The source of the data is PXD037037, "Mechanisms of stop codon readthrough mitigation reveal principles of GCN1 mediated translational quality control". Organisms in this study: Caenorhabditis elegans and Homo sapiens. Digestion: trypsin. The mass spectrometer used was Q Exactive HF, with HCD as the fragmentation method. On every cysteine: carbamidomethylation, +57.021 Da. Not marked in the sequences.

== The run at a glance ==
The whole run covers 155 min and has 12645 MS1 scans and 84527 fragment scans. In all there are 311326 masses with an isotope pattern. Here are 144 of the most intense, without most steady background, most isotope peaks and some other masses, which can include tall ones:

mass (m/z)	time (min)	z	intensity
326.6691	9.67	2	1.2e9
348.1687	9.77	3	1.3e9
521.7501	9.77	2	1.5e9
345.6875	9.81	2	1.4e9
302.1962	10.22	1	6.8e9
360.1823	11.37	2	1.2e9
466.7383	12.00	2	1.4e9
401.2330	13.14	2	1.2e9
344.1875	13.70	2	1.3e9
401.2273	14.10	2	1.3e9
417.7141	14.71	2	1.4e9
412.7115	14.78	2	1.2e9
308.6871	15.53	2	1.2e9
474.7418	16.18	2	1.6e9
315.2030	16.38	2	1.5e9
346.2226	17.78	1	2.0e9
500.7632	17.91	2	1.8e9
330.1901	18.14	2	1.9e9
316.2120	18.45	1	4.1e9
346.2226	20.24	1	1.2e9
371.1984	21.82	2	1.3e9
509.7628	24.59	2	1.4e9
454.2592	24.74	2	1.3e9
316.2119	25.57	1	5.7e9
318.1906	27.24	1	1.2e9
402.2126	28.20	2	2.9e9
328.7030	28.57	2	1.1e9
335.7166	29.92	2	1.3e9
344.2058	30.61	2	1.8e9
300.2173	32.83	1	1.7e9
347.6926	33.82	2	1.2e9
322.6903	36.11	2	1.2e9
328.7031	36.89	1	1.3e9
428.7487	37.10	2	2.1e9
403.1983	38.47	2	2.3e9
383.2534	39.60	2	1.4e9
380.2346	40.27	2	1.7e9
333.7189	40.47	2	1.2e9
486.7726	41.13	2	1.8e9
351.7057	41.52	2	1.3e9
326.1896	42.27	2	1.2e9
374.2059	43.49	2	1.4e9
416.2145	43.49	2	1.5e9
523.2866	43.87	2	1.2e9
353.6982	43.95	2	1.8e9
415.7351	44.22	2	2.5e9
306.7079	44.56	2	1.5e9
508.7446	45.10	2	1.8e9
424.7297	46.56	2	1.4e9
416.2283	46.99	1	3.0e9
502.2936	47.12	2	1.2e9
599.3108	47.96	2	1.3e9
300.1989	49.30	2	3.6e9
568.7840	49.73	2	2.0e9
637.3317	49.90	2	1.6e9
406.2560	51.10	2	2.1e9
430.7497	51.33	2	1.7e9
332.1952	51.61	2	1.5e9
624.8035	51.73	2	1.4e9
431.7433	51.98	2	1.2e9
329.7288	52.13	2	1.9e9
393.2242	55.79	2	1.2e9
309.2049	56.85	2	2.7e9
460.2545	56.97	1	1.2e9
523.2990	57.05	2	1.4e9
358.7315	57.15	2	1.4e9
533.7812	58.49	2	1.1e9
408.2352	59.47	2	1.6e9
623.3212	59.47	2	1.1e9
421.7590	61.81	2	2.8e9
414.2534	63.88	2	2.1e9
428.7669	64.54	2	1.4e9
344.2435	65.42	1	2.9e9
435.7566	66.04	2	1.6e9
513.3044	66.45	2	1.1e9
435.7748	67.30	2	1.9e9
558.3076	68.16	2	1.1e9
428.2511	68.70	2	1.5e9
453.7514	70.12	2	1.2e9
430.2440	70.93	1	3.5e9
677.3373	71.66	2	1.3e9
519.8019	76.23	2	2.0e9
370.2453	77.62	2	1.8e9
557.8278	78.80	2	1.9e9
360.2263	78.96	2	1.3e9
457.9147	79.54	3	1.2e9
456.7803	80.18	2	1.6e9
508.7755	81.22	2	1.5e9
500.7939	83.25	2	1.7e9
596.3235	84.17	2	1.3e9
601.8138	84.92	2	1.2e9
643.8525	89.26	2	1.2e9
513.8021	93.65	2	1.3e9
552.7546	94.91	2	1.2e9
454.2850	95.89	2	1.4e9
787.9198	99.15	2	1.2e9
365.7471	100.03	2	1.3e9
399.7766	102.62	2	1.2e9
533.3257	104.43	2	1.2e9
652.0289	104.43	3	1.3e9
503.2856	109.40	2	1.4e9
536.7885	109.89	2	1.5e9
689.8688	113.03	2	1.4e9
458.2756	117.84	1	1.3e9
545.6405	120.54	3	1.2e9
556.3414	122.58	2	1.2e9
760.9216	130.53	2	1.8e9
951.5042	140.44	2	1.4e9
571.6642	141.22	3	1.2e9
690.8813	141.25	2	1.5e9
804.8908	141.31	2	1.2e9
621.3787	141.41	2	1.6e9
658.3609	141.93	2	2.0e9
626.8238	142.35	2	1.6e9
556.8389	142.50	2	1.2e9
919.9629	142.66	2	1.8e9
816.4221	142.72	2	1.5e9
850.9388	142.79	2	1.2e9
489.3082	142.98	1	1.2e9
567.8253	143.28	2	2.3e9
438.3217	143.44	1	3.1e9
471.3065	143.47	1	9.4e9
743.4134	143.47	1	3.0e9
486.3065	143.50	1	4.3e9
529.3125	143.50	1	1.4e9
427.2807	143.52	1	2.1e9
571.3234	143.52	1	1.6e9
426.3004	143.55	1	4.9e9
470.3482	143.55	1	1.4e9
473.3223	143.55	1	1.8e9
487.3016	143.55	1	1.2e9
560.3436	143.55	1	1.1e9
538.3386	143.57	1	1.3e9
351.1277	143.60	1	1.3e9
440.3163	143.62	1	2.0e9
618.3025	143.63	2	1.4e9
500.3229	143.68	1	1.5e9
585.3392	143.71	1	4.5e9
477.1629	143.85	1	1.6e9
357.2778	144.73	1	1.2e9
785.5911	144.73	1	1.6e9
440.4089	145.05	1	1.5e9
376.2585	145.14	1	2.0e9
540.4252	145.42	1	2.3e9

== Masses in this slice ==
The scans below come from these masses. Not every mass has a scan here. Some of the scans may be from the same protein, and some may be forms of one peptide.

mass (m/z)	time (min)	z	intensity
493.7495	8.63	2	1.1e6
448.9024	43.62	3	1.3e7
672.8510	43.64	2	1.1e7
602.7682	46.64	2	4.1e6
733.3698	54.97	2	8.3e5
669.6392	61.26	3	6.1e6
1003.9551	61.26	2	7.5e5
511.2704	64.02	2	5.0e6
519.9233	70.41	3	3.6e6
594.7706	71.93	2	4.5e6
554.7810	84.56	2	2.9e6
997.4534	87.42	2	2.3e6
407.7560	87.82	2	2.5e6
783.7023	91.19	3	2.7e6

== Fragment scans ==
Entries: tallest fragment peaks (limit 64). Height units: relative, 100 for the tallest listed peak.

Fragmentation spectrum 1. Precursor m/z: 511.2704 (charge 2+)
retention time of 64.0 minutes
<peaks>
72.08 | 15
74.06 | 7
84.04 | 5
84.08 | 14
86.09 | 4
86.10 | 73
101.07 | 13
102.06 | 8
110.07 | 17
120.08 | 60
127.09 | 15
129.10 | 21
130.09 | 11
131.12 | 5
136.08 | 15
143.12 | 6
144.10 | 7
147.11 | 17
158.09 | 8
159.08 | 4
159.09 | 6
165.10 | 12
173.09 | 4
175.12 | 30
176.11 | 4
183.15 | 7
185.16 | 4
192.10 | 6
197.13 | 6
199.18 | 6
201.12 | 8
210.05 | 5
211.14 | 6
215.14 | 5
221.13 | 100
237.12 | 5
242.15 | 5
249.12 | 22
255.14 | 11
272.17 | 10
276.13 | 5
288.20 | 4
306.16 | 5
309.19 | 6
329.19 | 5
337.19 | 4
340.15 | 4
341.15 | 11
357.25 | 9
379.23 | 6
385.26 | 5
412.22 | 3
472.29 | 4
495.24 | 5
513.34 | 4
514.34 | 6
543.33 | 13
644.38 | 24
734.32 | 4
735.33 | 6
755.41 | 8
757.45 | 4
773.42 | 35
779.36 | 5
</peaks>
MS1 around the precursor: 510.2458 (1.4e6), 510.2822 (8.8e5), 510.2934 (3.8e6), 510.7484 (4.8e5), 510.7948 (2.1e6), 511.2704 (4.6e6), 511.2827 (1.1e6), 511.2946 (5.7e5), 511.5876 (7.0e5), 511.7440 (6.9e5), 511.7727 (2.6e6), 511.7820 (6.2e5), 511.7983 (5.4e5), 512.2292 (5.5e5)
Proposed peptides:
#1 TFETGTLPR (very high)
From: HotDog ACOT-type domain-containing protein (CELE_T22B7.7, Q23044)
Peak annotations:
<peaks>
72.08 | 15 "unassigned"
74.06 | 7 "a1"
84.04 | 5 "E-H2O immonium"
84.08 | 14 "unassigned"
86.09 | 4 "unassigned"
86.10 | 73 "L/I immonium"
101.07 | 13 "unassigned"
102.06 | 8 "E immonium"
110.07 | 17 "unassigned"
120.08 | 60 "F immonium"
127.09 | 15 "unassigned"
129.10 | 21 "unassigned"
130.09 | 11 "unassigned"
131.12 | 5 "unassigned"
136.08 | 15 "unassigned"
143.12 | 6 "unassigned"
144.10 | 7 "unassigned"
147.11 | 17 "unassigned"
158.09 | 8 "y1-NH3"
159.08 | 4 "int(TG)"
159.09 | 6 "unassigned"
165.10 | 12 "unassigned"
173.09 | 4 "unassigned"
175.12 | 30 "y1"
176.11 | 4 "unassigned"
183.15 | 7 "int(LP-CO)"
185.16 | 4 "unassigned"
192.10 | 6 "unassigned"
197.13 | 6 "int(TL-H2O)"
199.18 | 6 "unassigned"
201.12 | 8 "unassigned"
210.05 | 5 "unassigned"
211.14 | 6 "int(LP)"
215.14 | 5 "int(TL)"
221.13 | 100 "a2"
237.12 | 5 "unassigned"
242.15 | 5 "unassigned"
249.12 | 22 "b2"
255.14 | 11 "y2-NH3"
272.17 | 10 "y2"
276.13 | 5 "unassigned"
288.20 | 4 "unassigned"
306.16 | 5 "unassigned"
309.19 | 6 "unassigned"
329.19 | 5 "unassigned"
337.19 | 4 "unassigned"
340.15 | 4 "unassigned"
341.15 | 11 "unassigned"
357.25 | 9 "unassigned"
379.23 | 6 "unassigned"
385.26 | 5 "y3"
412.22 | 3 "unassigned"
472.29 | 4 "unassigned"
495.24 | 5 "unassigned"
513.34 | 4 "unassigned"
514.34 | 6 "unassigned"
543.33 | 13 "y5"
644.38 | 24 "y6"
734.32 | 4 "unassigned"
735.33 | 6 "unassigned"
755.41 | 8 "y7-H2O"
757.45 | 4 "unassigned"
773.42 | 35 "y7"
779.36 | 5 "unassigned"
</peaks>

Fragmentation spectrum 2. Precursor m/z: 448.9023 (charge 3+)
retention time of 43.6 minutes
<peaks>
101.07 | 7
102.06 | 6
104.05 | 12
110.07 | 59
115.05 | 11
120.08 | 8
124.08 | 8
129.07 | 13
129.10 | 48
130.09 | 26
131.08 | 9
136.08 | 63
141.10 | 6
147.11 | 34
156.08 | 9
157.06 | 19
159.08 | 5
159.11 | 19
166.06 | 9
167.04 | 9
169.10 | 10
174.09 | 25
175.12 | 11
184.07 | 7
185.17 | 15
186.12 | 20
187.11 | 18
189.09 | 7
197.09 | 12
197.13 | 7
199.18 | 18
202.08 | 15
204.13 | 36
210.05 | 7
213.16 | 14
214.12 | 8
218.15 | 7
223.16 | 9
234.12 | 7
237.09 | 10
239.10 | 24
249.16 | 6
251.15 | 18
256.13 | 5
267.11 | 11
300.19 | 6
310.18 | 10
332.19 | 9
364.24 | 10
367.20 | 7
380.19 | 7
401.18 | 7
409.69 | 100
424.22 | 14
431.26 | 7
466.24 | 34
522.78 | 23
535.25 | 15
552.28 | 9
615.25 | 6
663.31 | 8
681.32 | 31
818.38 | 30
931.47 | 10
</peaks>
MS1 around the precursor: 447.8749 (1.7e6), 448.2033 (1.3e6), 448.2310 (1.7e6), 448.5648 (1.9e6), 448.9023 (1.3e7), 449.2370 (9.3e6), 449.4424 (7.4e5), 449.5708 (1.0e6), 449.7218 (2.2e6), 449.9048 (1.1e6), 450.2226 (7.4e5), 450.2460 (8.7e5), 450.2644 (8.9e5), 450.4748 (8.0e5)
Proposed peptides:
#1 NSVLLHEQGYGK (very high)
From: SRP54-type proteins GTP-binding domain-containing protein (CELE_F38A1.8, G4RYA5)
Peak annotations:
<peaks>
101.07 | 7 "Q immonium"
102.06 | 6 "E immonium"
104.05 | 12 "unassigned"
110.07 | 59 "H immonium"
115.05 | 11 "unassigned"
120.08 | 8 "unassigned"
124.08 | 8 "unassigned"
129.07 | 13 "unassigned"
129.10 | 48 "y1-H2O"
130.09 | 26 "y1-NH3"
131.08 | 9 "unassigned"
136.08 | 63 "Y immonium"
141.10 | 6 "unassigned"
147.11 | 34 "y1"
156.08 | 9 "unassigned"
157.06 | 19 "unassigned"
159.08 | 5 "unassigned"
159.11 | 19 "unassigned"
166.06 | 9 "unassigned"
167.04 | 9 "unassigned"
169.10 | 10 "unassigned"
174.09 | 25 "a2"
175.12 | 11 "unassigned"
184.07 | 7 "b2-H2O"
185.17 | 15 "int(VL-CO)"
186.12 | 20 "y2-H2O"
187.11 | 18 "y2-NH3"
189.09 | 7 "unassigned"
197.09 | 12 "unassigned"
197.13 | 7 "unassigned"
199.18 | 18 "unassigned"
202.08 | 15 "b2"
204.13 | 36 "y2"
210.05 | 7 "unassigned"
213.16 | 14 "int(VL)"
214.12 | 8 "unassigned"
218.15 | 7 "unassigned"
223.16 | 9 "int(LH-CO)"
234.12 | 7 "unassigned"
237.09 | 10 "unassigned"
239.10 | 24 "unassigned"
249.16 | 6 "unassigned"
251.15 | 18 "int(LH)"
256.13 | 5 "unassigned"
267.11 | 11 "int(HE)"
300.19 | 6 "int(SVL)"
310.18 | 10 "unassigned"
332.19 | 9 "unassigned"
364.24 | 10 "int(LLH)"
367.20 | 7 "y3"
380.19 | 7 "int(LHE)"
401.18 | 7 "y7-NH3²⁺"
409.69 | 100 "y7²⁺"
424.22 | 14 "y4"
431.26 | 7 "unassigned"
466.24 | 34 "y8²⁺"
522.78 | 23 "y9²⁺"
535.25 | 15 "y5-NH3"
552.28 | 9 "y5"
615.25 | 6 "unassigned"
663.31 | 8 "y6-H2O"
681.32 | 31 "y6"
818.38 | 30 "y7"
931.47 | 10 "y8"
</peaks>

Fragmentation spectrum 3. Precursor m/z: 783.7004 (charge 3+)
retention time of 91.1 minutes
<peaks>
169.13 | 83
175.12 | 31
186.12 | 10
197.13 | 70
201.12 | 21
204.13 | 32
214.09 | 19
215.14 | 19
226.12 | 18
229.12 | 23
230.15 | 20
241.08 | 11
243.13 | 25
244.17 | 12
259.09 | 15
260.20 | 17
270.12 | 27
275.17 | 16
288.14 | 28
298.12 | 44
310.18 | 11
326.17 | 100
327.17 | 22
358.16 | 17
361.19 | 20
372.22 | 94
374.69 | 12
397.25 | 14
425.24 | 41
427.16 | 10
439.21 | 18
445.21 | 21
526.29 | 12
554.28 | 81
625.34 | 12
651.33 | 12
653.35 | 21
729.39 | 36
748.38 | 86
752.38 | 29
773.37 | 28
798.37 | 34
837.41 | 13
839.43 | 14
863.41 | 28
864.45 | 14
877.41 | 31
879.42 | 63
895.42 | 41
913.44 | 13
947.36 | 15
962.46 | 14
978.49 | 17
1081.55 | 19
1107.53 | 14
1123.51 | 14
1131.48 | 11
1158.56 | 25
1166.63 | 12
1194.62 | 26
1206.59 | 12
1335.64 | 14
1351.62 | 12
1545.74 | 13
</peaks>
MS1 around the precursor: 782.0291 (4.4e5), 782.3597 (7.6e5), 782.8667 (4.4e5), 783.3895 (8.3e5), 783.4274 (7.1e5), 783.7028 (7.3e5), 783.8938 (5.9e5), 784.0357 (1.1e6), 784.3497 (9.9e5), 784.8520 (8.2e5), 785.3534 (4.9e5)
Proposed peptides:
#1 EWEETKPPGSASSVDPFGHYK picked at isotope +1 (high)
From: Calponin-like protein clik-2 (clik-2, Q09936)
Peak annotations:
<peaks>
169.13 | 83 "unassigned"
175.12 | 31 "unassigned"
186.12 | 10 "unassigned"
197.13 | 70 "unassigned"
201.12 | 21 "unassigned"
204.13 | 32 "unassigned"
214.09 | 19 "unassigned"
215.14 | 19 "unassigned"
226.12 | 18 "unassigned"
229.12 | 23 "unassigned"
230.15 | 20 "unassigned"
241.08 | 11 "unassigned"
243.13 | 25 "unassigned"
244.17 | 12 "unassigned"
259.09 | 15 "unassigned"
260.20 | 17 "unassigned"
270.12 | 27 "unassigned"
275.17 | 16 "unassigned"
288.14 | 28 "a2"
298.12 | 44 "b2-H2O"
310.18 | 11 "y2"
326.17 | 100 "y5²⁺"
327.17 | 22 "unassigned"
358.16 | 17 "unassigned"
361.19 | 20 "unassigned"
372.22 | 94 "unassigned"
374.69 | 12 "y6²⁺"
397.25 | 14 "unassigned"
425.24 | 41 "unassigned"
427.16 | 10 "b3-H2O"
439.21 | 18 "int(PFGH)"
445.21 | 21 "unassigned"
526.29 | 12 "unassigned"
554.28 | 81 "unassigned"
625.34 | 12 "unassigned"
651.33 | 12 "y5"
653.35 | 21 "unassigned"
729.39 | 36 "unassigned"
748.38 | 86 "y6"
752.38 | 29 "unassigned"
773.37 | 28 "y15²⁺"
798.37 | 34 "unassigned"
837.41 | 13 "y16²⁺"
839.43 | 14 "unassigned"
863.41 | 28 "y7"
864.45 | 14 "unassigned"
877.41 | 31 "unassigned"
879.42 | 63 "y17-NH3²⁺"
895.42 | 41 "unassigned"
913.44 | 13 "unassigned"
947.36 | 15 "unassigned"
962.46 | 14 "y8"
978.49 | 17 "unassigned"
1081.55 | 19 "unassigned"
1107.53 | 14 "unassigned"
1123.51 | 14 "b10-H2O"
1131.48 | 11 "unassigned"
1158.56 | 25 "unassigned"
1166.63 | 12 "unassigned"
1194.62 | 26 "unassigned"
1206.59 | 12 "unassigned"
1335.64 | 14 "unassigned"
1351.62 | 12 "y13"
1545.74 | 13 "y15"
</peaks>

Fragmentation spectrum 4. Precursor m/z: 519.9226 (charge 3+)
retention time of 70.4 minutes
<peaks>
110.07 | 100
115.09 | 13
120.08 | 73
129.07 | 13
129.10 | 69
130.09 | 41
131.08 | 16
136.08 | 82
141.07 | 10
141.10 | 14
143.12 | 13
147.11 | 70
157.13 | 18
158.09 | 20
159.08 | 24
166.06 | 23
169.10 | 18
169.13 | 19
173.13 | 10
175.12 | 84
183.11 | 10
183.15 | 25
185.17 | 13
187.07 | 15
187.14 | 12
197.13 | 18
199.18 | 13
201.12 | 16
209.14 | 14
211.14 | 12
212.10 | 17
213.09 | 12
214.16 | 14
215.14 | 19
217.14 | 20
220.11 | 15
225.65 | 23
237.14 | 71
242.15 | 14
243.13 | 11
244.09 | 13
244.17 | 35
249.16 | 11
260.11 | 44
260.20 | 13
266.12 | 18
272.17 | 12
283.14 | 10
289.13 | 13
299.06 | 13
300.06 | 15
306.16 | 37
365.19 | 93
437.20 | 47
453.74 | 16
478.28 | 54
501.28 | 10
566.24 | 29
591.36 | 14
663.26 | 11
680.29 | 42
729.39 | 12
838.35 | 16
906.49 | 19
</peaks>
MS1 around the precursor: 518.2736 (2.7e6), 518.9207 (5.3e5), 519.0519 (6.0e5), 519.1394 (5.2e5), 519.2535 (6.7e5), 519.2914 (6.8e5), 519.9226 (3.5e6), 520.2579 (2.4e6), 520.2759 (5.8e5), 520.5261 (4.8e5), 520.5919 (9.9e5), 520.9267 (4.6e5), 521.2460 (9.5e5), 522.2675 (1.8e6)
Proposed peptides:
#1 VHQILEGTNEMMR (very high)
From: Isobutyryl-CoA dehydrogenase, mitochondrial (acdh-9, Q95YB2)
Peak annotations:
<peaks>
110.07 | 100 "H immonium"
115.09 | 13 "unassigned"
120.08 | 73 "unassigned"
129.07 | 13 "unassigned"
129.10 | 69 "unassigned"
130.09 | 41 "unassigned"
131.08 | 16 "unassigned"
136.08 | 82 "unassigned"
141.07 | 10 "unassigned"
141.10 | 14 "unassigned"
143.12 | 13 "unassigned"
147.11 | 70 "unassigned"
157.13 | 18 "unassigned"
158.09 | 20 "y1-NH3"
159.08 | 24 "unassigned"
166.06 | 23 "unassigned"
169.10 | 18 "unassigned"
169.13 | 19 "unassigned"
173.13 | 10 "unassigned"
175.12 | 84 "y1"
183.11 | 10 "unassigned"
183.15 | 25 "unassigned"
185.17 | 13 "unassigned"
187.07 | 15 "unassigned"
187.14 | 12 "unassigned"
197.13 | 18 "unassigned"
199.18 | 13 "unassigned"
201.12 | 16 "unassigned"
209.14 | 14 "a2"
211.14 | 12 "unassigned"
212.10 | 17 "unassigned"
213.09 | 12 "unassigned"
214.16 | 14 "unassigned"
215.14 | 19 "unassigned"
217.14 | 20 "unassigned"
220.11 | 15 "unassigned"
225.65 | 23 "unassigned"
237.14 | 71 "b2"
242.15 | 14 "unassigned"
243.13 | 11 "unassigned"
244.09 | 13 "unassigned"
244.17 | 35 "unassigned"
249.16 | 11 "unassigned"
260.11 | 44 "unassigned"
260.20 | 13 "unassigned"
266.12 | 18 "unassigned"
272.17 | 12 "unassigned"
283.14 | 10 "unassigned"
289.13 | 13 "y2-NH3"
299.06 | 13 "unassigned"
300.06 | 15 "unassigned"
306.16 | 37 "y2"
365.19 | 93 "b3"
437.20 | 47 "y3"
453.74 | 16 "unassigned"
478.28 | 54 "b4"
501.28 | 10 "unassigned"
566.24 | 29 "y4"
591.36 | 14 "b5"
663.26 | 11 "y5-NH3"
680.29 | 42 "y5"
729.39 | 12 "unassigned"
838.35 | 16 "y7"
906.49 | 19 "unassigned"
</peaks>

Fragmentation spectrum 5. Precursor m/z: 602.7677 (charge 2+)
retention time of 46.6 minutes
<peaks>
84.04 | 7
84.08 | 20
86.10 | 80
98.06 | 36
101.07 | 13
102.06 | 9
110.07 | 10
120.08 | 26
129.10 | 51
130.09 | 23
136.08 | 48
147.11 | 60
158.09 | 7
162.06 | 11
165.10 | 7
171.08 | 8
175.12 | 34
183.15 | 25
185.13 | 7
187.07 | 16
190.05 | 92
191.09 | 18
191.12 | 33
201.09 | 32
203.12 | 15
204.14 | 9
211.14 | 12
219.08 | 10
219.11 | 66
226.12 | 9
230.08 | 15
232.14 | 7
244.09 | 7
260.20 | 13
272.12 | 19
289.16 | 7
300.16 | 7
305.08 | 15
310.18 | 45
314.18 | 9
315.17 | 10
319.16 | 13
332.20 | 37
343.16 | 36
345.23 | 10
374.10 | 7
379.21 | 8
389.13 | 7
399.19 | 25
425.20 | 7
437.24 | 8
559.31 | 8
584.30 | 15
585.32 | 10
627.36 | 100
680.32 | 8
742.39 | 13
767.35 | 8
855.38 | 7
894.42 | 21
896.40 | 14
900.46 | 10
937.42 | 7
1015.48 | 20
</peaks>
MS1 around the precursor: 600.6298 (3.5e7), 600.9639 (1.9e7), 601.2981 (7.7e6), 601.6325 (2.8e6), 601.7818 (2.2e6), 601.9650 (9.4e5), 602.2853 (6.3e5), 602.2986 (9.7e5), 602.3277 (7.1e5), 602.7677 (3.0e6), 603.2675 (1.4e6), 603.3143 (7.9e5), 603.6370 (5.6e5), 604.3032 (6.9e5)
Proposed peptides:
#1 (+42.01)-M(+15.99)DSADPQLNR (very high)
From: Mitochondrial import inner membrane translocase subunit Tim8 (ddp-1, Q9N408)
Peak annotations:
<peaks>
84.04 | 7 "Q-NH3 immonium"
84.08 | 20 "unassigned"
86.10 | 80 "L/I immonium"
98.06 | 36 "unassigned"
101.07 | 13 "Q immonium"
102.06 | 9 "unassigned"
110.07 | 10 "unassigned"
120.08 | 26 "unassigned"
129.10 | 51 "unassigned"
130.09 | 23 "unassigned"
136.08 | 48 "unassigned"
147.11 | 60 "unassigned"
158.09 | 7 "y1-NH3"
162.06 | 11 "a1"
165.10 | 7 "unassigned"
171.08 | 8 "unassigned"
175.12 | 34 "y1"
183.15 | 25 "unassigned"
185.13 | 7 "unassigned"
187.07 | 16 "unassigned"
190.05 | 92 "b1"
191.09 | 18 "unassigned"
191.12 | 33 "unassigned"
201.09 | 32 "unassigned"
203.12 | 15 "unassigned"
204.14 | 9 "unassigned"
211.14 | 12 "unassigned"
219.08 | 10 "unassigned"
219.11 | 66 "unassigned"
226.12 | 9 "unassigned"
230.08 | 15 "unassigned"
232.14 | 7 "unassigned"
244.09 | 7 "unassigned"
260.20 | 13 "unassigned"
272.12 | 19 "unassigned"
289.16 | 7 "y2"
300.16 | 7 "unassigned"
305.08 | 15 "b2"
310.18 | 45 "unassigned"
314.18 | 9 "y5²⁺"
315.17 | 10 "unassigned"
319.16 | 13 "unassigned"
332.20 | 37 "unassigned"
343.16 | 36 "unassigned"
345.23 | 10 "unassigned"
374.10 | 7 "b3-H2O"
379.21 | 8 "unassigned"
389.13 | 7 "int(DSAD)"
399.19 | 25 "unassigned"
425.20 | 7 "unassigned"
437.24 | 8 "unassigned"
559.31 | 8 "unassigned"
584.30 | 15 "unassigned"
585.32 | 10 "unassigned"
627.36 | 100 "y5"
680.32 | 8 "unassigned"
742.39 | 13 "y6"
767.35 | 8 "unassigned"
855.38 | 7 "unassigned"
894.42 | 21 "unassigned"
896.40 | 14 "unassigned"
900.46 | 10 "y8"
937.42 | 7 "unassigned"
1015.48 | 20 "y9"
</peaks>

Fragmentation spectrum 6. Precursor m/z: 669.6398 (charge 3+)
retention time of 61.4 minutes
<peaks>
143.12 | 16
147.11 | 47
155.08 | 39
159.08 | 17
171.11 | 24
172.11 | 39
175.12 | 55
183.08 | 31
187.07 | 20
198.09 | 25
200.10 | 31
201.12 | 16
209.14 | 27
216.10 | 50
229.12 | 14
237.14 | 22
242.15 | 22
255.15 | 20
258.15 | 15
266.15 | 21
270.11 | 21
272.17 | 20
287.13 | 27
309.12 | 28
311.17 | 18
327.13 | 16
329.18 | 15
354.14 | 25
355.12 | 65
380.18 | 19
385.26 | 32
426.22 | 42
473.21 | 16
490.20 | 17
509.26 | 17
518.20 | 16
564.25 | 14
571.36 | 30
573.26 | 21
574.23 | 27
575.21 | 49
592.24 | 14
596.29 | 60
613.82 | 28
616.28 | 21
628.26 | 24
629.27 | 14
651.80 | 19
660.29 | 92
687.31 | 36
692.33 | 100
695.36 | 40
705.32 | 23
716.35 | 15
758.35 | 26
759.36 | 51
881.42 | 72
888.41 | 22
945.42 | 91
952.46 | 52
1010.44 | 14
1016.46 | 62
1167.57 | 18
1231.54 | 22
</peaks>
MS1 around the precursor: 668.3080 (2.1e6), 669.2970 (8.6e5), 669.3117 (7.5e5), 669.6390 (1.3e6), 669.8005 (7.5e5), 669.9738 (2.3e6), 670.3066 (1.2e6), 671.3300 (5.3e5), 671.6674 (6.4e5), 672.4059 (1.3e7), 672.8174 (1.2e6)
Proposed peptides:
#1 QAGDYGLASQAGEVSM(+15.99)GGHR (very high)
From: Calponin-like protein clik-2 (clik-2, Q09936)
Peak annotations:
<peaks>
143.12 | 16 "int(GL-CO)"
147.11 | 47 "unassigned"
155.08 | 39 "unassigned"
159.08 | 17 "int(AS)"
171.11 | 24 "int(GL)"
172.11 | 39 "a2"
175.12 | 55 "y1"
183.08 | 31 "b2-NH3"
187.07 | 20 "int(GE)"
198.09 | 25 "int(SQ-H2O)"
200.10 | 31 "b2"
201.12 | 16 "int(EV-CO)"
209.14 | 27 "unassigned"
216.10 | 50 "int(SQ)"
229.12 | 14 "int(EV)"
237.14 | 22 "unassigned"
242.15 | 22 "int(GLA)"
255.15 | 20 "unassigned"
258.15 | 15 "unassigned"
266.15 | 21 "unassigned"
270.11 | 21 "unassigned"
272.17 | 20 "unassigned"
287.13 | 27 "y5²⁺"
309.12 | 28 "unassigned"
311.17 | 18 "unassigned"
327.13 | 16 "unassigned"
329.18 | 15 "int(GLAS)"
354.14 | 25 "b4-H2O"
355.12 | 65 "b4-NH3"
380.18 | 19 "y7²⁺"
385.26 | 32 "unassigned"
426.22 | 42 "y4"
473.21 | 16 "y9²⁺"
490.20 | 17 "unassigned"
509.26 | 17 "y5-CH4SO"
518.20 | 16 "b5-NH3"
564.25 | 14 "y11-NH3²⁺"
571.36 | 30 "unassigned"
573.26 | 21 "y5"
574.23 | 27 "b6-H2O"
575.21 | 49 "b6-NH3"
592.24 | 14 "b6"
596.29 | 60 "y6-CH4SO"
613.82 | 28 "unassigned"
616.28 | 21 "y12²⁺"
628.26 | 24 "unassigned"
629.27 | 14 "unassigned"
651.80 | 19 "y13²⁺"
660.29 | 92 "y6"
687.31 | 36 "b7-H2O"
692.33 | 100 "unassigned"
695.36 | 40 "y7-CH4SO"
705.32 | 23 "b7"
716.35 | 15 "unassigned"
758.35 | 26 "b8-H2O"
759.36 | 51 "y7"
881.42 | 72 "y9-CH4SO"
888.41 | 22 "y8"
945.42 | 91 "y9"
952.46 | 52 "y10-CH4SO"
1010.44 | 14 "unassigned"
1016.46 | 62 "y10"
1167.57 | 18 "unassigned"
1231.54 | 22 "y12"
</peaks>

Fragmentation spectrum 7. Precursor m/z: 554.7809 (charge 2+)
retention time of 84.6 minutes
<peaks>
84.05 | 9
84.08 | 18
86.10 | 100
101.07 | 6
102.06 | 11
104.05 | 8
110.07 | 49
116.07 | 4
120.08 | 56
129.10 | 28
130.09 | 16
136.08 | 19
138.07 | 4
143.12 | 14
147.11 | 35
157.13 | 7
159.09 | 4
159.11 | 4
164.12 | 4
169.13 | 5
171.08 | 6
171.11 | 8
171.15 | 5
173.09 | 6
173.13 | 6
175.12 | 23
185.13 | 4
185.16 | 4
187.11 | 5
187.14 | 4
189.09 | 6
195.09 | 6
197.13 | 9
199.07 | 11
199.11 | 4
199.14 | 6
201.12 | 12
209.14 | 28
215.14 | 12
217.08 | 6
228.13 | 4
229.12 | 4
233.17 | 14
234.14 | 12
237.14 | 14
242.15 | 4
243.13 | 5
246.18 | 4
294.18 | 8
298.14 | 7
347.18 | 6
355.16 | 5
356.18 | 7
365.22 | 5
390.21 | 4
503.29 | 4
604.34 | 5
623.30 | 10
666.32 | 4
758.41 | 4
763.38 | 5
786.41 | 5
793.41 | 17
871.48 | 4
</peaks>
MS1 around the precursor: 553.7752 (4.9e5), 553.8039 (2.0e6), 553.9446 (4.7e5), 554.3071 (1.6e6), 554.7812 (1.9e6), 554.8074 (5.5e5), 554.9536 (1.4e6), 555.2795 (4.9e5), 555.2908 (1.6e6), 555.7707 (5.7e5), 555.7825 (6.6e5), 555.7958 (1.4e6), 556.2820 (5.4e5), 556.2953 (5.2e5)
Proposed peptides:
#1 ESVGIEEAFK (very high)
From: Ras-related protein Rab (glo-1, G5EBF0)
Peak annotations:
<peaks>
84.05 | 9 "E-H2O immonium"
84.08 | 18 "K-NH3 immonium"
86.10 | 100 "L/I immonium"
101.07 | 6 "unassigned"
102.06 | 11 "a1"
104.05 | 8 "unassigned"
110.07 | 49 "unassigned"
116.07 | 4 "unassigned"
120.08 | 56 "F immonium"
129.10 | 28 "y1-H2O"
130.09 | 16 "y1-NH3"
136.08 | 19 "unassigned"
138.07 | 4 "unassigned"
143.12 | 14 "int(GI-CO)"
147.11 | 35 "y1"
157.13 | 7 "unassigned"
159.09 | 4 "unassigned"
159.11 | 4 "int(SV-CO)"
164.12 | 4 "unassigned"
169.13 | 5 "unassigned"
171.08 | 6 "unassigned"
171.11 | 8 "int(GI)"
171.15 | 5 "unassigned"
173.09 | 6 "unassigned"
173.13 | 6 "unassigned"
175.12 | 23 "unassigned"
185.13 | 4 "unassigned"
185.16 | 4 "unassigned"
187.11 | 5 "int(SV)"
187.14 | 4 "unassigned"
189.09 | 6 "a2"
195.09 | 6 "unassigned"
197.13 | 9 "unassigned"
199.07 | 11 "b2-H2O"
199.11 | 4 "unassigned"
199.14 | 6 "unassigned"
201.12 | 12 "unassigned"
209.14 | 28 "unassigned"
215.14 | 12 "int(IE-CO)"
217.08 | 6 "b2"
228.13 | 4 "unassigned"
229.12 | 4 "unassigned"
233.17 | 14 "unassigned"
234.14 | 12 "unassigned"
237.14 | 14 "unassigned"
242.15 | 4 "unassigned"
243.13 | 5 "int(IE)"
246.18 | 4 "unassigned"
294.18 | 8 "y2"
298.14 | 7 "b3-H2O"
347.18 | 6 "unassigned"
355.16 | 5 "b4-H2O"
356.18 | 7 "unassigned"
365.22 | 5 "y3"
390.21 | 4 "unassigned"
503.29 | 4 "unassigned"
604.34 | 5 "unassigned"
623.30 | 10 "y5"
666.32 | 4 "unassigned"
758.41 | 4 "unassigned"
763.38 | 5 "unassigned"
786.41 | 5 "unassigned"
793.41 | 17 "y7"
871.48 | 4 "unassigned"
</peaks>

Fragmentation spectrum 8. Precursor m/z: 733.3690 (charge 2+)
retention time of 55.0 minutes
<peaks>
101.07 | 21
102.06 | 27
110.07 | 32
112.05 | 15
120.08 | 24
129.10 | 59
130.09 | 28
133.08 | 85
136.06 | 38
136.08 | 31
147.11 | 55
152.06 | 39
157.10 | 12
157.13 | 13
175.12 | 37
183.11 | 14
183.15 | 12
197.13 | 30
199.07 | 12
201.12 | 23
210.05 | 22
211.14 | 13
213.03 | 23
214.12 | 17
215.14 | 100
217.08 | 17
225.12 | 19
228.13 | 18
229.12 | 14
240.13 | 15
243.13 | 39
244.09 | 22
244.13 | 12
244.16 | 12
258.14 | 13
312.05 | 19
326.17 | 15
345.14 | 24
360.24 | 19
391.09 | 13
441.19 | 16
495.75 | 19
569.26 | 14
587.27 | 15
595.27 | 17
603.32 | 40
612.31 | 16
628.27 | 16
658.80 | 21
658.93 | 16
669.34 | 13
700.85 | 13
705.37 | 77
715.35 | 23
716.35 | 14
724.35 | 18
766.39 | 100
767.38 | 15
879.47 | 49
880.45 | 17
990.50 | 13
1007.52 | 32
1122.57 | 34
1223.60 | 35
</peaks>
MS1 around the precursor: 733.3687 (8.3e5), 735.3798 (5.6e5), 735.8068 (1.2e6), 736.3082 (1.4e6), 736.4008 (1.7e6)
Proposed peptides:
#1 ELTDQIYNEGRK (very high)
From: ATP-dependent RNA helicase glh-2 (glh-2, Q966L9)
Peak annotations:
<peaks>
101.07 | 21 "Q immonium"
102.06 | 27 "a1"
110.07 | 32 "unassigned"
112.05 | 15 "unassigned"
120.08 | 24 "unassigned"
129.10 | 59 "y1-H2O"
130.09 | 28 "y1-NH3"
133.08 | 85 "unassigned"
136.06 | 38 "unassigned"
136.08 | 31 "Y immonium"
147.11 | 55 "y1"
152.06 | 39 "unassigned"
157.10 | 12 "unassigned"
157.13 | 13 "unassigned"
175.12 | 37 "unassigned"
183.11 | 14 "unassigned"
183.15 | 12 "unassigned"
197.13 | 30 "unassigned"
199.07 | 12 "int(TD-H2O)"
201.12 | 23 "unassigned"
210.05 | 22 "unassigned"
211.14 | 13 "unassigned"
213.03 | 23 "unassigned"
214.12 | 17 "unassigned"
215.14 | 100 "a2"
217.08 | 17 "int(TD)"
225.12 | 19 "b2-H2O"
228.13 | 18 "unassigned"
229.12 | 14 "unassigned"
240.13 | 15 "unassigned"
243.13 | 39 "b2"
244.09 | 22 "int(DQ)"
244.13 | 12 "unassigned"
244.16 | 12 "unassigned"
258.14 | 13 "unassigned"
312.05 | 19 "unassigned"
326.17 | 15 "b3-H2O"
345.14 | 24 "int(TDQ)"
360.24 | 19 "y3"
391.09 | 13 "unassigned"
441.19 | 16 "b4-H2O"
495.75 | 19 "y8-NH3²⁺"
569.26 | 14 "b5-H2O"
587.27 | 15 "b5"
595.27 | 17 "unassigned"
603.32 | 40 "y5"
612.31 | 16 "y10²⁺"
628.27 | 16 "unassigned"
658.80 | 21 "unassigned"
658.93 | 16 "unassigned"
669.34 | 13 "unassigned"
700.85 | 13 "unassigned"
705.37 | 77 "unassigned"
715.35 | 23 "unassigned"
716.35 | 14 "unassigned"
724.35 | 18 "precursor-H2O²⁺"
766.39 | 100 "y6"
767.38 | 15 "unassigned"
879.47 | 49 "y7"
880.45 | 17 "unassigned"
990.50 | 13 "y8-NH3"
1007.52 | 32 "y8"
1122.57 | 34 "y9"
1223.60 | 35 "y10"
</peaks>

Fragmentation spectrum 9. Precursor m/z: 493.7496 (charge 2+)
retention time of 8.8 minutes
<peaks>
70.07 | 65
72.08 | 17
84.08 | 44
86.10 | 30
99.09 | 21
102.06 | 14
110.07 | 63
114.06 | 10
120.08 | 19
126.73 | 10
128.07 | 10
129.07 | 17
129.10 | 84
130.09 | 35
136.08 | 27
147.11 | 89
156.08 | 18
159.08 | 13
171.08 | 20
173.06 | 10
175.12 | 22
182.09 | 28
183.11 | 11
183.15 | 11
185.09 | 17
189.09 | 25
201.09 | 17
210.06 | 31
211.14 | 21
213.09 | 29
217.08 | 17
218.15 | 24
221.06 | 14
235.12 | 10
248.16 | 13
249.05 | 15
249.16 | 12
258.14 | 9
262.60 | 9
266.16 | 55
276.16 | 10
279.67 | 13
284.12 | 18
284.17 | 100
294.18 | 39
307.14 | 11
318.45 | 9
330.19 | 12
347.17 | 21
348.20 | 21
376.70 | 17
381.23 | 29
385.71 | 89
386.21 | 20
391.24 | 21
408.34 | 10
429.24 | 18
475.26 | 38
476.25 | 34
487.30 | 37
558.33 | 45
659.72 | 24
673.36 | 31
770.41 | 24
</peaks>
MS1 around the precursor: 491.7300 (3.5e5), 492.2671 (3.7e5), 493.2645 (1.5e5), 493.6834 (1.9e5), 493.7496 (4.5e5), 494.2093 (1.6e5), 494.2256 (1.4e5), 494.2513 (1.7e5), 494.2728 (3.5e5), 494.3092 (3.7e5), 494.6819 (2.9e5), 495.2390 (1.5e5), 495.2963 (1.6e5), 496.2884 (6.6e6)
Proposed peptides:
#1 TDPDAPSRK (very high)
From: Phosphatidylethanolamine-binding protein homolog F40A3.3 (F40A3.3, O16264) (or a close relative)
Peak annotations:
<peaks>
70.07 | 65 "P immonium"
72.08 | 17 "unassigned"
84.08 | 44 "K-NH3 immonium"
86.10 | 30 "unassigned"
99.09 | 21 "unassigned"
102.06 | 14 "unassigned"
110.07 | 63 "unassigned"
114.06 | 10 "unassigned"
120.08 | 19 "unassigned"
126.73 | 10 "unassigned"
128.07 | 10 "unassigned"
129.07 | 17 "unassigned"
129.10 | 84 "y1-H2O"
130.09 | 35 "y1-NH3"
136.08 | 27 "unassigned"
147.11 | 89 "y1"
156.08 | 18 "unassigned"
159.08 | 13 "unassigned"
171.08 | 20 "unassigned"
173.06 | 10 "unassigned"
175.12 | 22 "unassigned"
182.09 | 28 "unassigned"
183.11 | 11 "unassigned"
183.15 | 11 "unassigned"
185.09 | 17 "unassigned"
189.09 | 25 "a2"
201.09 | 17 "unassigned"
210.06 | 31 "unassigned"
211.14 | 21 "unassigned"
213.09 | 29 "unassigned"
217.08 | 17 "b2"
218.15 | 24 "unassigned"
221.06 | 14 "unassigned"
235.12 | 10 "unassigned"
248.16 | 13 "unassigned"
249.05 | 15 "unassigned"
249.16 | 12 "unassigned"
258.14 | 9 "unassigned"
262.60 | 9 "unassigned"
266.16 | 55 "unassigned"
276.16 | 10 "unassigned"
279.67 | 13 "y5²⁺"
284.12 | 18 "int(PDA)"
284.17 | 100 "unassigned"
294.18 | 39 "unassigned"
307.14 | 11 "unassigned"
318.45 | 9 "unassigned"
330.19 | 12 "unassigned"
347.17 | 21 "unassigned"
348.20 | 21 "unassigned"
376.70 | 17 "y7-H2O²⁺"
381.23 | 29 "unassigned"
385.71 | 89 "y7²⁺"
386.21 | 20 "unassigned"
391.24 | 21 "unassigned"
408.34 | 10 "unassigned"
429.24 | 18 "unassigned"
475.26 | 38 "unassigned"
476.25 | 34 "unassigned"
487.30 | 37 "y4"
558.33 | 45 "y5"
659.72 | 24 "unassigned"
673.36 | 31 "y6"
770.41 | 24 "y7"
</peaks>

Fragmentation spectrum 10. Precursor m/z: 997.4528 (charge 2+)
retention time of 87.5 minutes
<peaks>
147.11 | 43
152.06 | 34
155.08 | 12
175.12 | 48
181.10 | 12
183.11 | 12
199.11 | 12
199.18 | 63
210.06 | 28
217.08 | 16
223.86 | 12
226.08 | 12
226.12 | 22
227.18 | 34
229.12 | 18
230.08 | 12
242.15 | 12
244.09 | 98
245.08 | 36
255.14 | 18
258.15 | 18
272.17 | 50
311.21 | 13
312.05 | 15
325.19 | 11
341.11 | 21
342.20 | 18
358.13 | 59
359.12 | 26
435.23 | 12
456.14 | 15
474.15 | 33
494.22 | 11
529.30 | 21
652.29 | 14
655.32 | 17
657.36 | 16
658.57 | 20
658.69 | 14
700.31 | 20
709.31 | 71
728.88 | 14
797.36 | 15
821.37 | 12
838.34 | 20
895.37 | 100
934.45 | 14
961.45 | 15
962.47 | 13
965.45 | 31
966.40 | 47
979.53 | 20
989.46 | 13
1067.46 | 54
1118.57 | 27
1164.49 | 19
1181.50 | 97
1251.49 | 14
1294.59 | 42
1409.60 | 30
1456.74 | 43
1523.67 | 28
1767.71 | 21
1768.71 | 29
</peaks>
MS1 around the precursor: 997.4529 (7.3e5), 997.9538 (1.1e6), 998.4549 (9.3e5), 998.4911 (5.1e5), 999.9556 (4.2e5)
Proposed peptides:
#1 LIDENDLNTAGEGGCYPR (very high)
From: ATP-dependent RNA helicase glh-2 (glh-2, Q966L9)
Peak annotations:
<peaks>
147.11 | 43 "unassigned"
152.06 | 34 "unassigned"
155.08 | 12 "unassigned"
175.12 | 48 "y1"
181.10 | 12 "unassigned"
183.11 | 12 "unassigned"
199.11 | 12 "unassigned"
199.18 | 63 "a2"
210.06 | 28 "unassigned"
217.08 | 16 "int(DE-CO)"
223.86 | 12 "unassigned"
226.08 | 12 "int(EN-H2O)"
226.12 | 22 "unassigned"
227.18 | 34 "b2"
229.12 | 18 "int(ID)"
230.08 | 12 "int(ND)"
242.15 | 12 "unassigned"
244.09 | 98 "int(EN)"
245.08 | 36 "int(DE)"
255.14 | 18 "y2-NH3"
258.15 | 18 "unassigned"
272.17 | 50 "y2"
311.21 | 13 "unassigned"
312.05 | 15 "unassigned"
325.19 | 11 "unassigned"
341.11 | 21 "int(DEN-H2O)"
342.20 | 18 "b3"
358.13 | 59 "unassigned"
359.12 | 26 "int(DEN)"
435.23 | 12 "y3"
456.14 | 15 "unassigned"
474.15 | 33 "int(DEND)"
494.22 | 11 "unassigned"
529.30 | 21 "unassigned"
652.29 | 14 "y5"
655.32 | 17 "unassigned"
657.36 | 16 "unassigned"
658.57 | 20 "unassigned"
658.69 | 14 "unassigned"
700.31 | 20 "b6"
709.31 | 71 "y6"
728.88 | 14 "unassigned"
797.36 | 15 "unassigned"
821.37 | 12 "unassigned"
838.34 | 20 "y7"
895.37 | 100 "y8"
934.45 | 14 "unassigned"
961.45 | 15 "unassigned"
962.47 | 13 "unassigned"
965.45 | 31 "unassigned"
966.40 | 47 "y9"
979.53 | 20 "unassigned"
989.46 | 13 "unassigned"
1067.46 | 54 "y10"
1118.57 | 27 "unassigned"
1164.49 | 19 "y11-NH3"
1181.50 | 97 "y11"
1251.49 | 14 "unassigned"
1294.59 | 42 "y12"
1409.60 | 30 "y13"
1456.74 | 43 "unassigned"
1523.67 | 28 "y14"
1767.71 | 21 "y16"
1768.71 | 29 "y16 M+1"
</peaks>

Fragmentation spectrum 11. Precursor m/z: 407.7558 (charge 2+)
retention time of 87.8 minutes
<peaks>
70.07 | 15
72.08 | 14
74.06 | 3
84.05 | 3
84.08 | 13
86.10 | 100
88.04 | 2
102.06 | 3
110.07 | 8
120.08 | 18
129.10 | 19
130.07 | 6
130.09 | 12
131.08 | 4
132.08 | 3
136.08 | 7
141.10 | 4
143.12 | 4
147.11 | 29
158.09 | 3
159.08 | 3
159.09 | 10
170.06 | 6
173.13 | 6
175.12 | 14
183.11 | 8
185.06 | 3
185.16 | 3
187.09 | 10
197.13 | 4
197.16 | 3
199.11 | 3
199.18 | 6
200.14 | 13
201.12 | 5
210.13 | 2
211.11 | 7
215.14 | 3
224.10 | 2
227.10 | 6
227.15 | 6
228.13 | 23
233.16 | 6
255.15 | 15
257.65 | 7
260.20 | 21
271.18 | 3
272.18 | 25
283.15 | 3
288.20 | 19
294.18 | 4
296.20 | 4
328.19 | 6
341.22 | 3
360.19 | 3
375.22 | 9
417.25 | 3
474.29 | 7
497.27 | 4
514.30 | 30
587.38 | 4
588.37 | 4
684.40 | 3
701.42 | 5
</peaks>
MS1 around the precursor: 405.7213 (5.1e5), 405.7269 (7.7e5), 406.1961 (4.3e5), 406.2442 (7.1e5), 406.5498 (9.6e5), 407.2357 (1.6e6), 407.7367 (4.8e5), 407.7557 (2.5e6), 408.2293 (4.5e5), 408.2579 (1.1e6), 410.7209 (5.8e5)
Proposed peptides:
#1 LNIVDLK (very high)
From: Transmembrane protein 98 (CELE_K10C3.4, O45665)
Peak annotations:
<peaks>
70.07 | 15 "unassigned"
72.08 | 14 "V immonium"
74.06 | 3 "unassigned"
84.05 | 3 "unassigned"
84.08 | 13 "K-NH3 immonium"
86.10 | 100 "L/I immonium"
88.04 | 2 "D immonium"
102.06 | 3 "unassigned"
110.07 | 8 "unassigned"
120.08 | 18 "unassigned"
129.10 | 19 "y1-H2O"
130.07 | 6 "unassigned"
130.09 | 12 "y1-NH3"
131.08 | 4 "unassigned"
132.08 | 3 "unassigned"
136.08 | 7 "unassigned"
141.10 | 4 "unassigned"
143.12 | 4 "unassigned"
147.11 | 29 "y1"
158.09 | 3 "unassigned"
159.08 | 3 "unassigned"
159.09 | 10 "unassigned"
170.06 | 6 "unassigned"
173.13 | 6 "unassigned"
175.12 | 14 "unassigned"
183.11 | 8 "unassigned"
185.06 | 3 "unassigned"
185.16 | 3 "unassigned"
187.09 | 10 "unassigned"
197.13 | 4 "unassigned"
197.16 | 3 "unassigned"
199.11 | 3 "unassigned"
199.18 | 6 "unassigned"
200.14 | 13 "a2"
201.12 | 5 "unassigned"
210.13 | 2 "b2-H2O"
211.11 | 7 "b2-NH3"
215.14 | 3 "unassigned"
224.10 | 2 "unassigned"
227.10 | 6 "unassigned"
227.15 | 6 "unassigned"
228.13 | 23 "b2"
233.16 | 6 "unassigned"
255.15 | 15 "unassigned"
257.65 | 7 "unassigned"
260.20 | 21 "y2"
271.18 | 3 "unassigned"
272.18 | 25 "unassigned"
283.15 | 3 "unassigned"
288.20 | 19 "unassigned"
294.18 | 4 "unassigned"
296.20 | 4 "unassigned"
328.19 | 6 "int(IVD)"
341.22 | 3 "b3"
360.19 | 3 "unassigned"
375.22 | 9 "y3"
417.25 | 3 "unassigned"
474.29 | 7 "y4"
497.27 | 4 "unassigned"
514.30 | 30 "unassigned"
587.38 | 4 "y5"
588.37 | 4 "unassigned"
684.40 | 3 "y6-NH3"
701.42 | 5 "y6"
</peaks>

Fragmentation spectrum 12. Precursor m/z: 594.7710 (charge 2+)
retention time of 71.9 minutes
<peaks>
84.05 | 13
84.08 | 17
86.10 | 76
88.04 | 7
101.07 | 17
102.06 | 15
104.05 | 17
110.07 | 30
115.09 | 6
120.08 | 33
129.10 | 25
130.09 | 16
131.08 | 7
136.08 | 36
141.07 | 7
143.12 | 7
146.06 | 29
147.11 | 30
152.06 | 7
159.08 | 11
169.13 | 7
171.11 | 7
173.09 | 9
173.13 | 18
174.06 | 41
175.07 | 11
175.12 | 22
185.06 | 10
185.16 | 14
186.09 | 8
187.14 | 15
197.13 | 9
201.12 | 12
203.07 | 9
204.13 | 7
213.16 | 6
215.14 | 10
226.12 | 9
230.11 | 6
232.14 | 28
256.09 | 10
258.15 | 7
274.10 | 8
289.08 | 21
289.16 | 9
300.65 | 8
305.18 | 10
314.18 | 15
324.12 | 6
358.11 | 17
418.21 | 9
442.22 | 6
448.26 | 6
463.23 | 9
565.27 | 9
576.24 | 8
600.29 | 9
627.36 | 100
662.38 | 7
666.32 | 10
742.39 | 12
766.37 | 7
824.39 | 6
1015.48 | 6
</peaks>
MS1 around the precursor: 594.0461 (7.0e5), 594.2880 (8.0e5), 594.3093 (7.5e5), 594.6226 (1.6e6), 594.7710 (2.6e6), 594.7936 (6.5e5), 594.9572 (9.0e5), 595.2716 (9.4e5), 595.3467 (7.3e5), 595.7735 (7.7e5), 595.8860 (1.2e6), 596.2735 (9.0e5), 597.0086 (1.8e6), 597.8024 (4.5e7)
Against scan 5, this peptide measures about 15.99 Da lighter. The peaks in common include that scan's y1, y2, y5, y5²⁺, y6 and y9. Moved by the same mass: scan 5's b1 to 174.06, b2 to 289.08.
Proposed peptides:
#1 (+42.01)-MDSADPQLNR (very high)
From: Mitochondrial import inner membrane translocase subunit Tim8 (ddp-1, Q9N408)
Peak annotations:
<peaks>
84.05 | 13 "Q-NH3 immonium"
84.08 | 17 "unassigned"
86.10 | 76 "L/I immonium"
88.04 | 7 "D immonium"
101.07 | 17 "Q immonium"
102.06 | 15 "unassigned"
104.05 | 17 "M immonium"
110.07 | 30 "unassigned"
115.09 | 6 "unassigned"
120.08 | 33 "unassigned"
129.10 | 25 "unassigned"
130.09 | 16 "unassigned"
131.08 | 7 "unassigned"
136.08 | 36 "unassigned"
141.07 | 7 "unassigned"
143.12 | 7 "unassigned"
146.06 | 29 "a1"
147.11 | 30 "unassigned"
152.06 | 7 "unassigned"
159.08 | 11 "unassigned"
169.13 | 7 "unassigned"
171.11 | 7 "unassigned"
173.09 | 9 "unassigned"
173.13 | 18 "unassigned"
174.06 | 41 "b1"
175.07 | 11 "unassigned"
175.12 | 22 "y1"
185.06 | 10 "unassigned"
185.16 | 14 "unassigned"
186.09 | 8 "unassigned"
187.14 | 15 "unassigned"
197.13 | 9 "unassigned"
201.12 | 12 "unassigned"
203.07 | 9 "unassigned"
204.13 | 7 "unassigned"
213.16 | 6 "unassigned"
215.14 | 10 "unassigned"
226.12 | 9 "unassigned"
230.11 | 6 "unassigned"
232.14 | 28 "unassigned"
256.09 | 10 "int(DSA-H2O)"
258.15 | 7 "unassigned"
274.10 | 8 "int(DSA)"
289.08 | 21 "b2"
289.16 | 9 "y2"
300.65 | 8 "unassigned"
305.18 | 10 "unassigned"
314.18 | 15 "y5²⁺"
324.12 | 6 "unassigned"
358.11 | 17 "b3-H2O"
418.21 | 9 "unassigned"
442.22 | 6 "unassigned"
448.26 | 6 "unassigned"
463.23 | 9 "unassigned"
565.27 | 9 "unassigned"
576.24 | 8 "unassigned"
600.29 | 9 "unassigned"
627.36 | 100 "y5"
662.38 | 7 "unassigned"
666.32 | 10 "unassigned"
742.39 | 12 "y6"
766.37 | 7 "unassigned"
824.39 | 6 "unassigned"
1015.48 | 6 "y9"
</peaks>

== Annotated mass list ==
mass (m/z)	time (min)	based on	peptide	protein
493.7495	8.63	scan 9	TDPDAPSRK	F40A3.3 (or a close relative)
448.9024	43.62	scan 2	NSVLLHEQGYGK	SRP54-type proteins GTP-binding domain-containing protein (G4RYA5)
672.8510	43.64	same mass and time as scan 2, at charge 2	NSVLLHEQGYGK	SRP54-type proteins GTP-binding domain-containing protein (G4RYA5)
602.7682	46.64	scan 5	(+42.01)-M(+15.99)DSADPQLNR	ddp-1
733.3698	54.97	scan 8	ELTDQIYNEGRK	glh-2
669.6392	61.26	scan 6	QAGDYGLASQAGEVSM(+15.99)GGHR	clik-2
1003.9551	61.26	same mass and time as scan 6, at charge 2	QAGDYGLASQAGEVSM(+15.99)GGHR	clik-2
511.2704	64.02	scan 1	TFETGTLPR	HotDog ACOT-type domain-containing protein (Q23044)
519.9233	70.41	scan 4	VHQILEGTNEMMR	acdh-9
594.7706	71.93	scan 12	(+42.01)-MDSADPQLNR	ddp-1
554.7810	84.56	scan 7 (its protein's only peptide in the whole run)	ESVGIEEAFK	glo-1 (rests on one peptide)
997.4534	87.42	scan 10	LIDENDLNTAGEGGCYPR	glh-2
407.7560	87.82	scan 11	LNIVDLK	Transmembrane protein 98 (O45665)
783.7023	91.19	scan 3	EWEETKPPGSASSVDPFGHYK picked at isotope +1	clik-2

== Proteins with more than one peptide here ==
- Scans 3 and 6: 2 peptides of Calponin-like protein clik-2 (clik-2, Q09936). These scans cover residues 122-141 and 299-319 of its 397 residues.
- Scans 8 and 10: 2 peptides of ATP-dependent RNA helicase glh-2 (glh-2, Q966L9). These scans cover residues 614-631 and 640-651 of its 974 residues.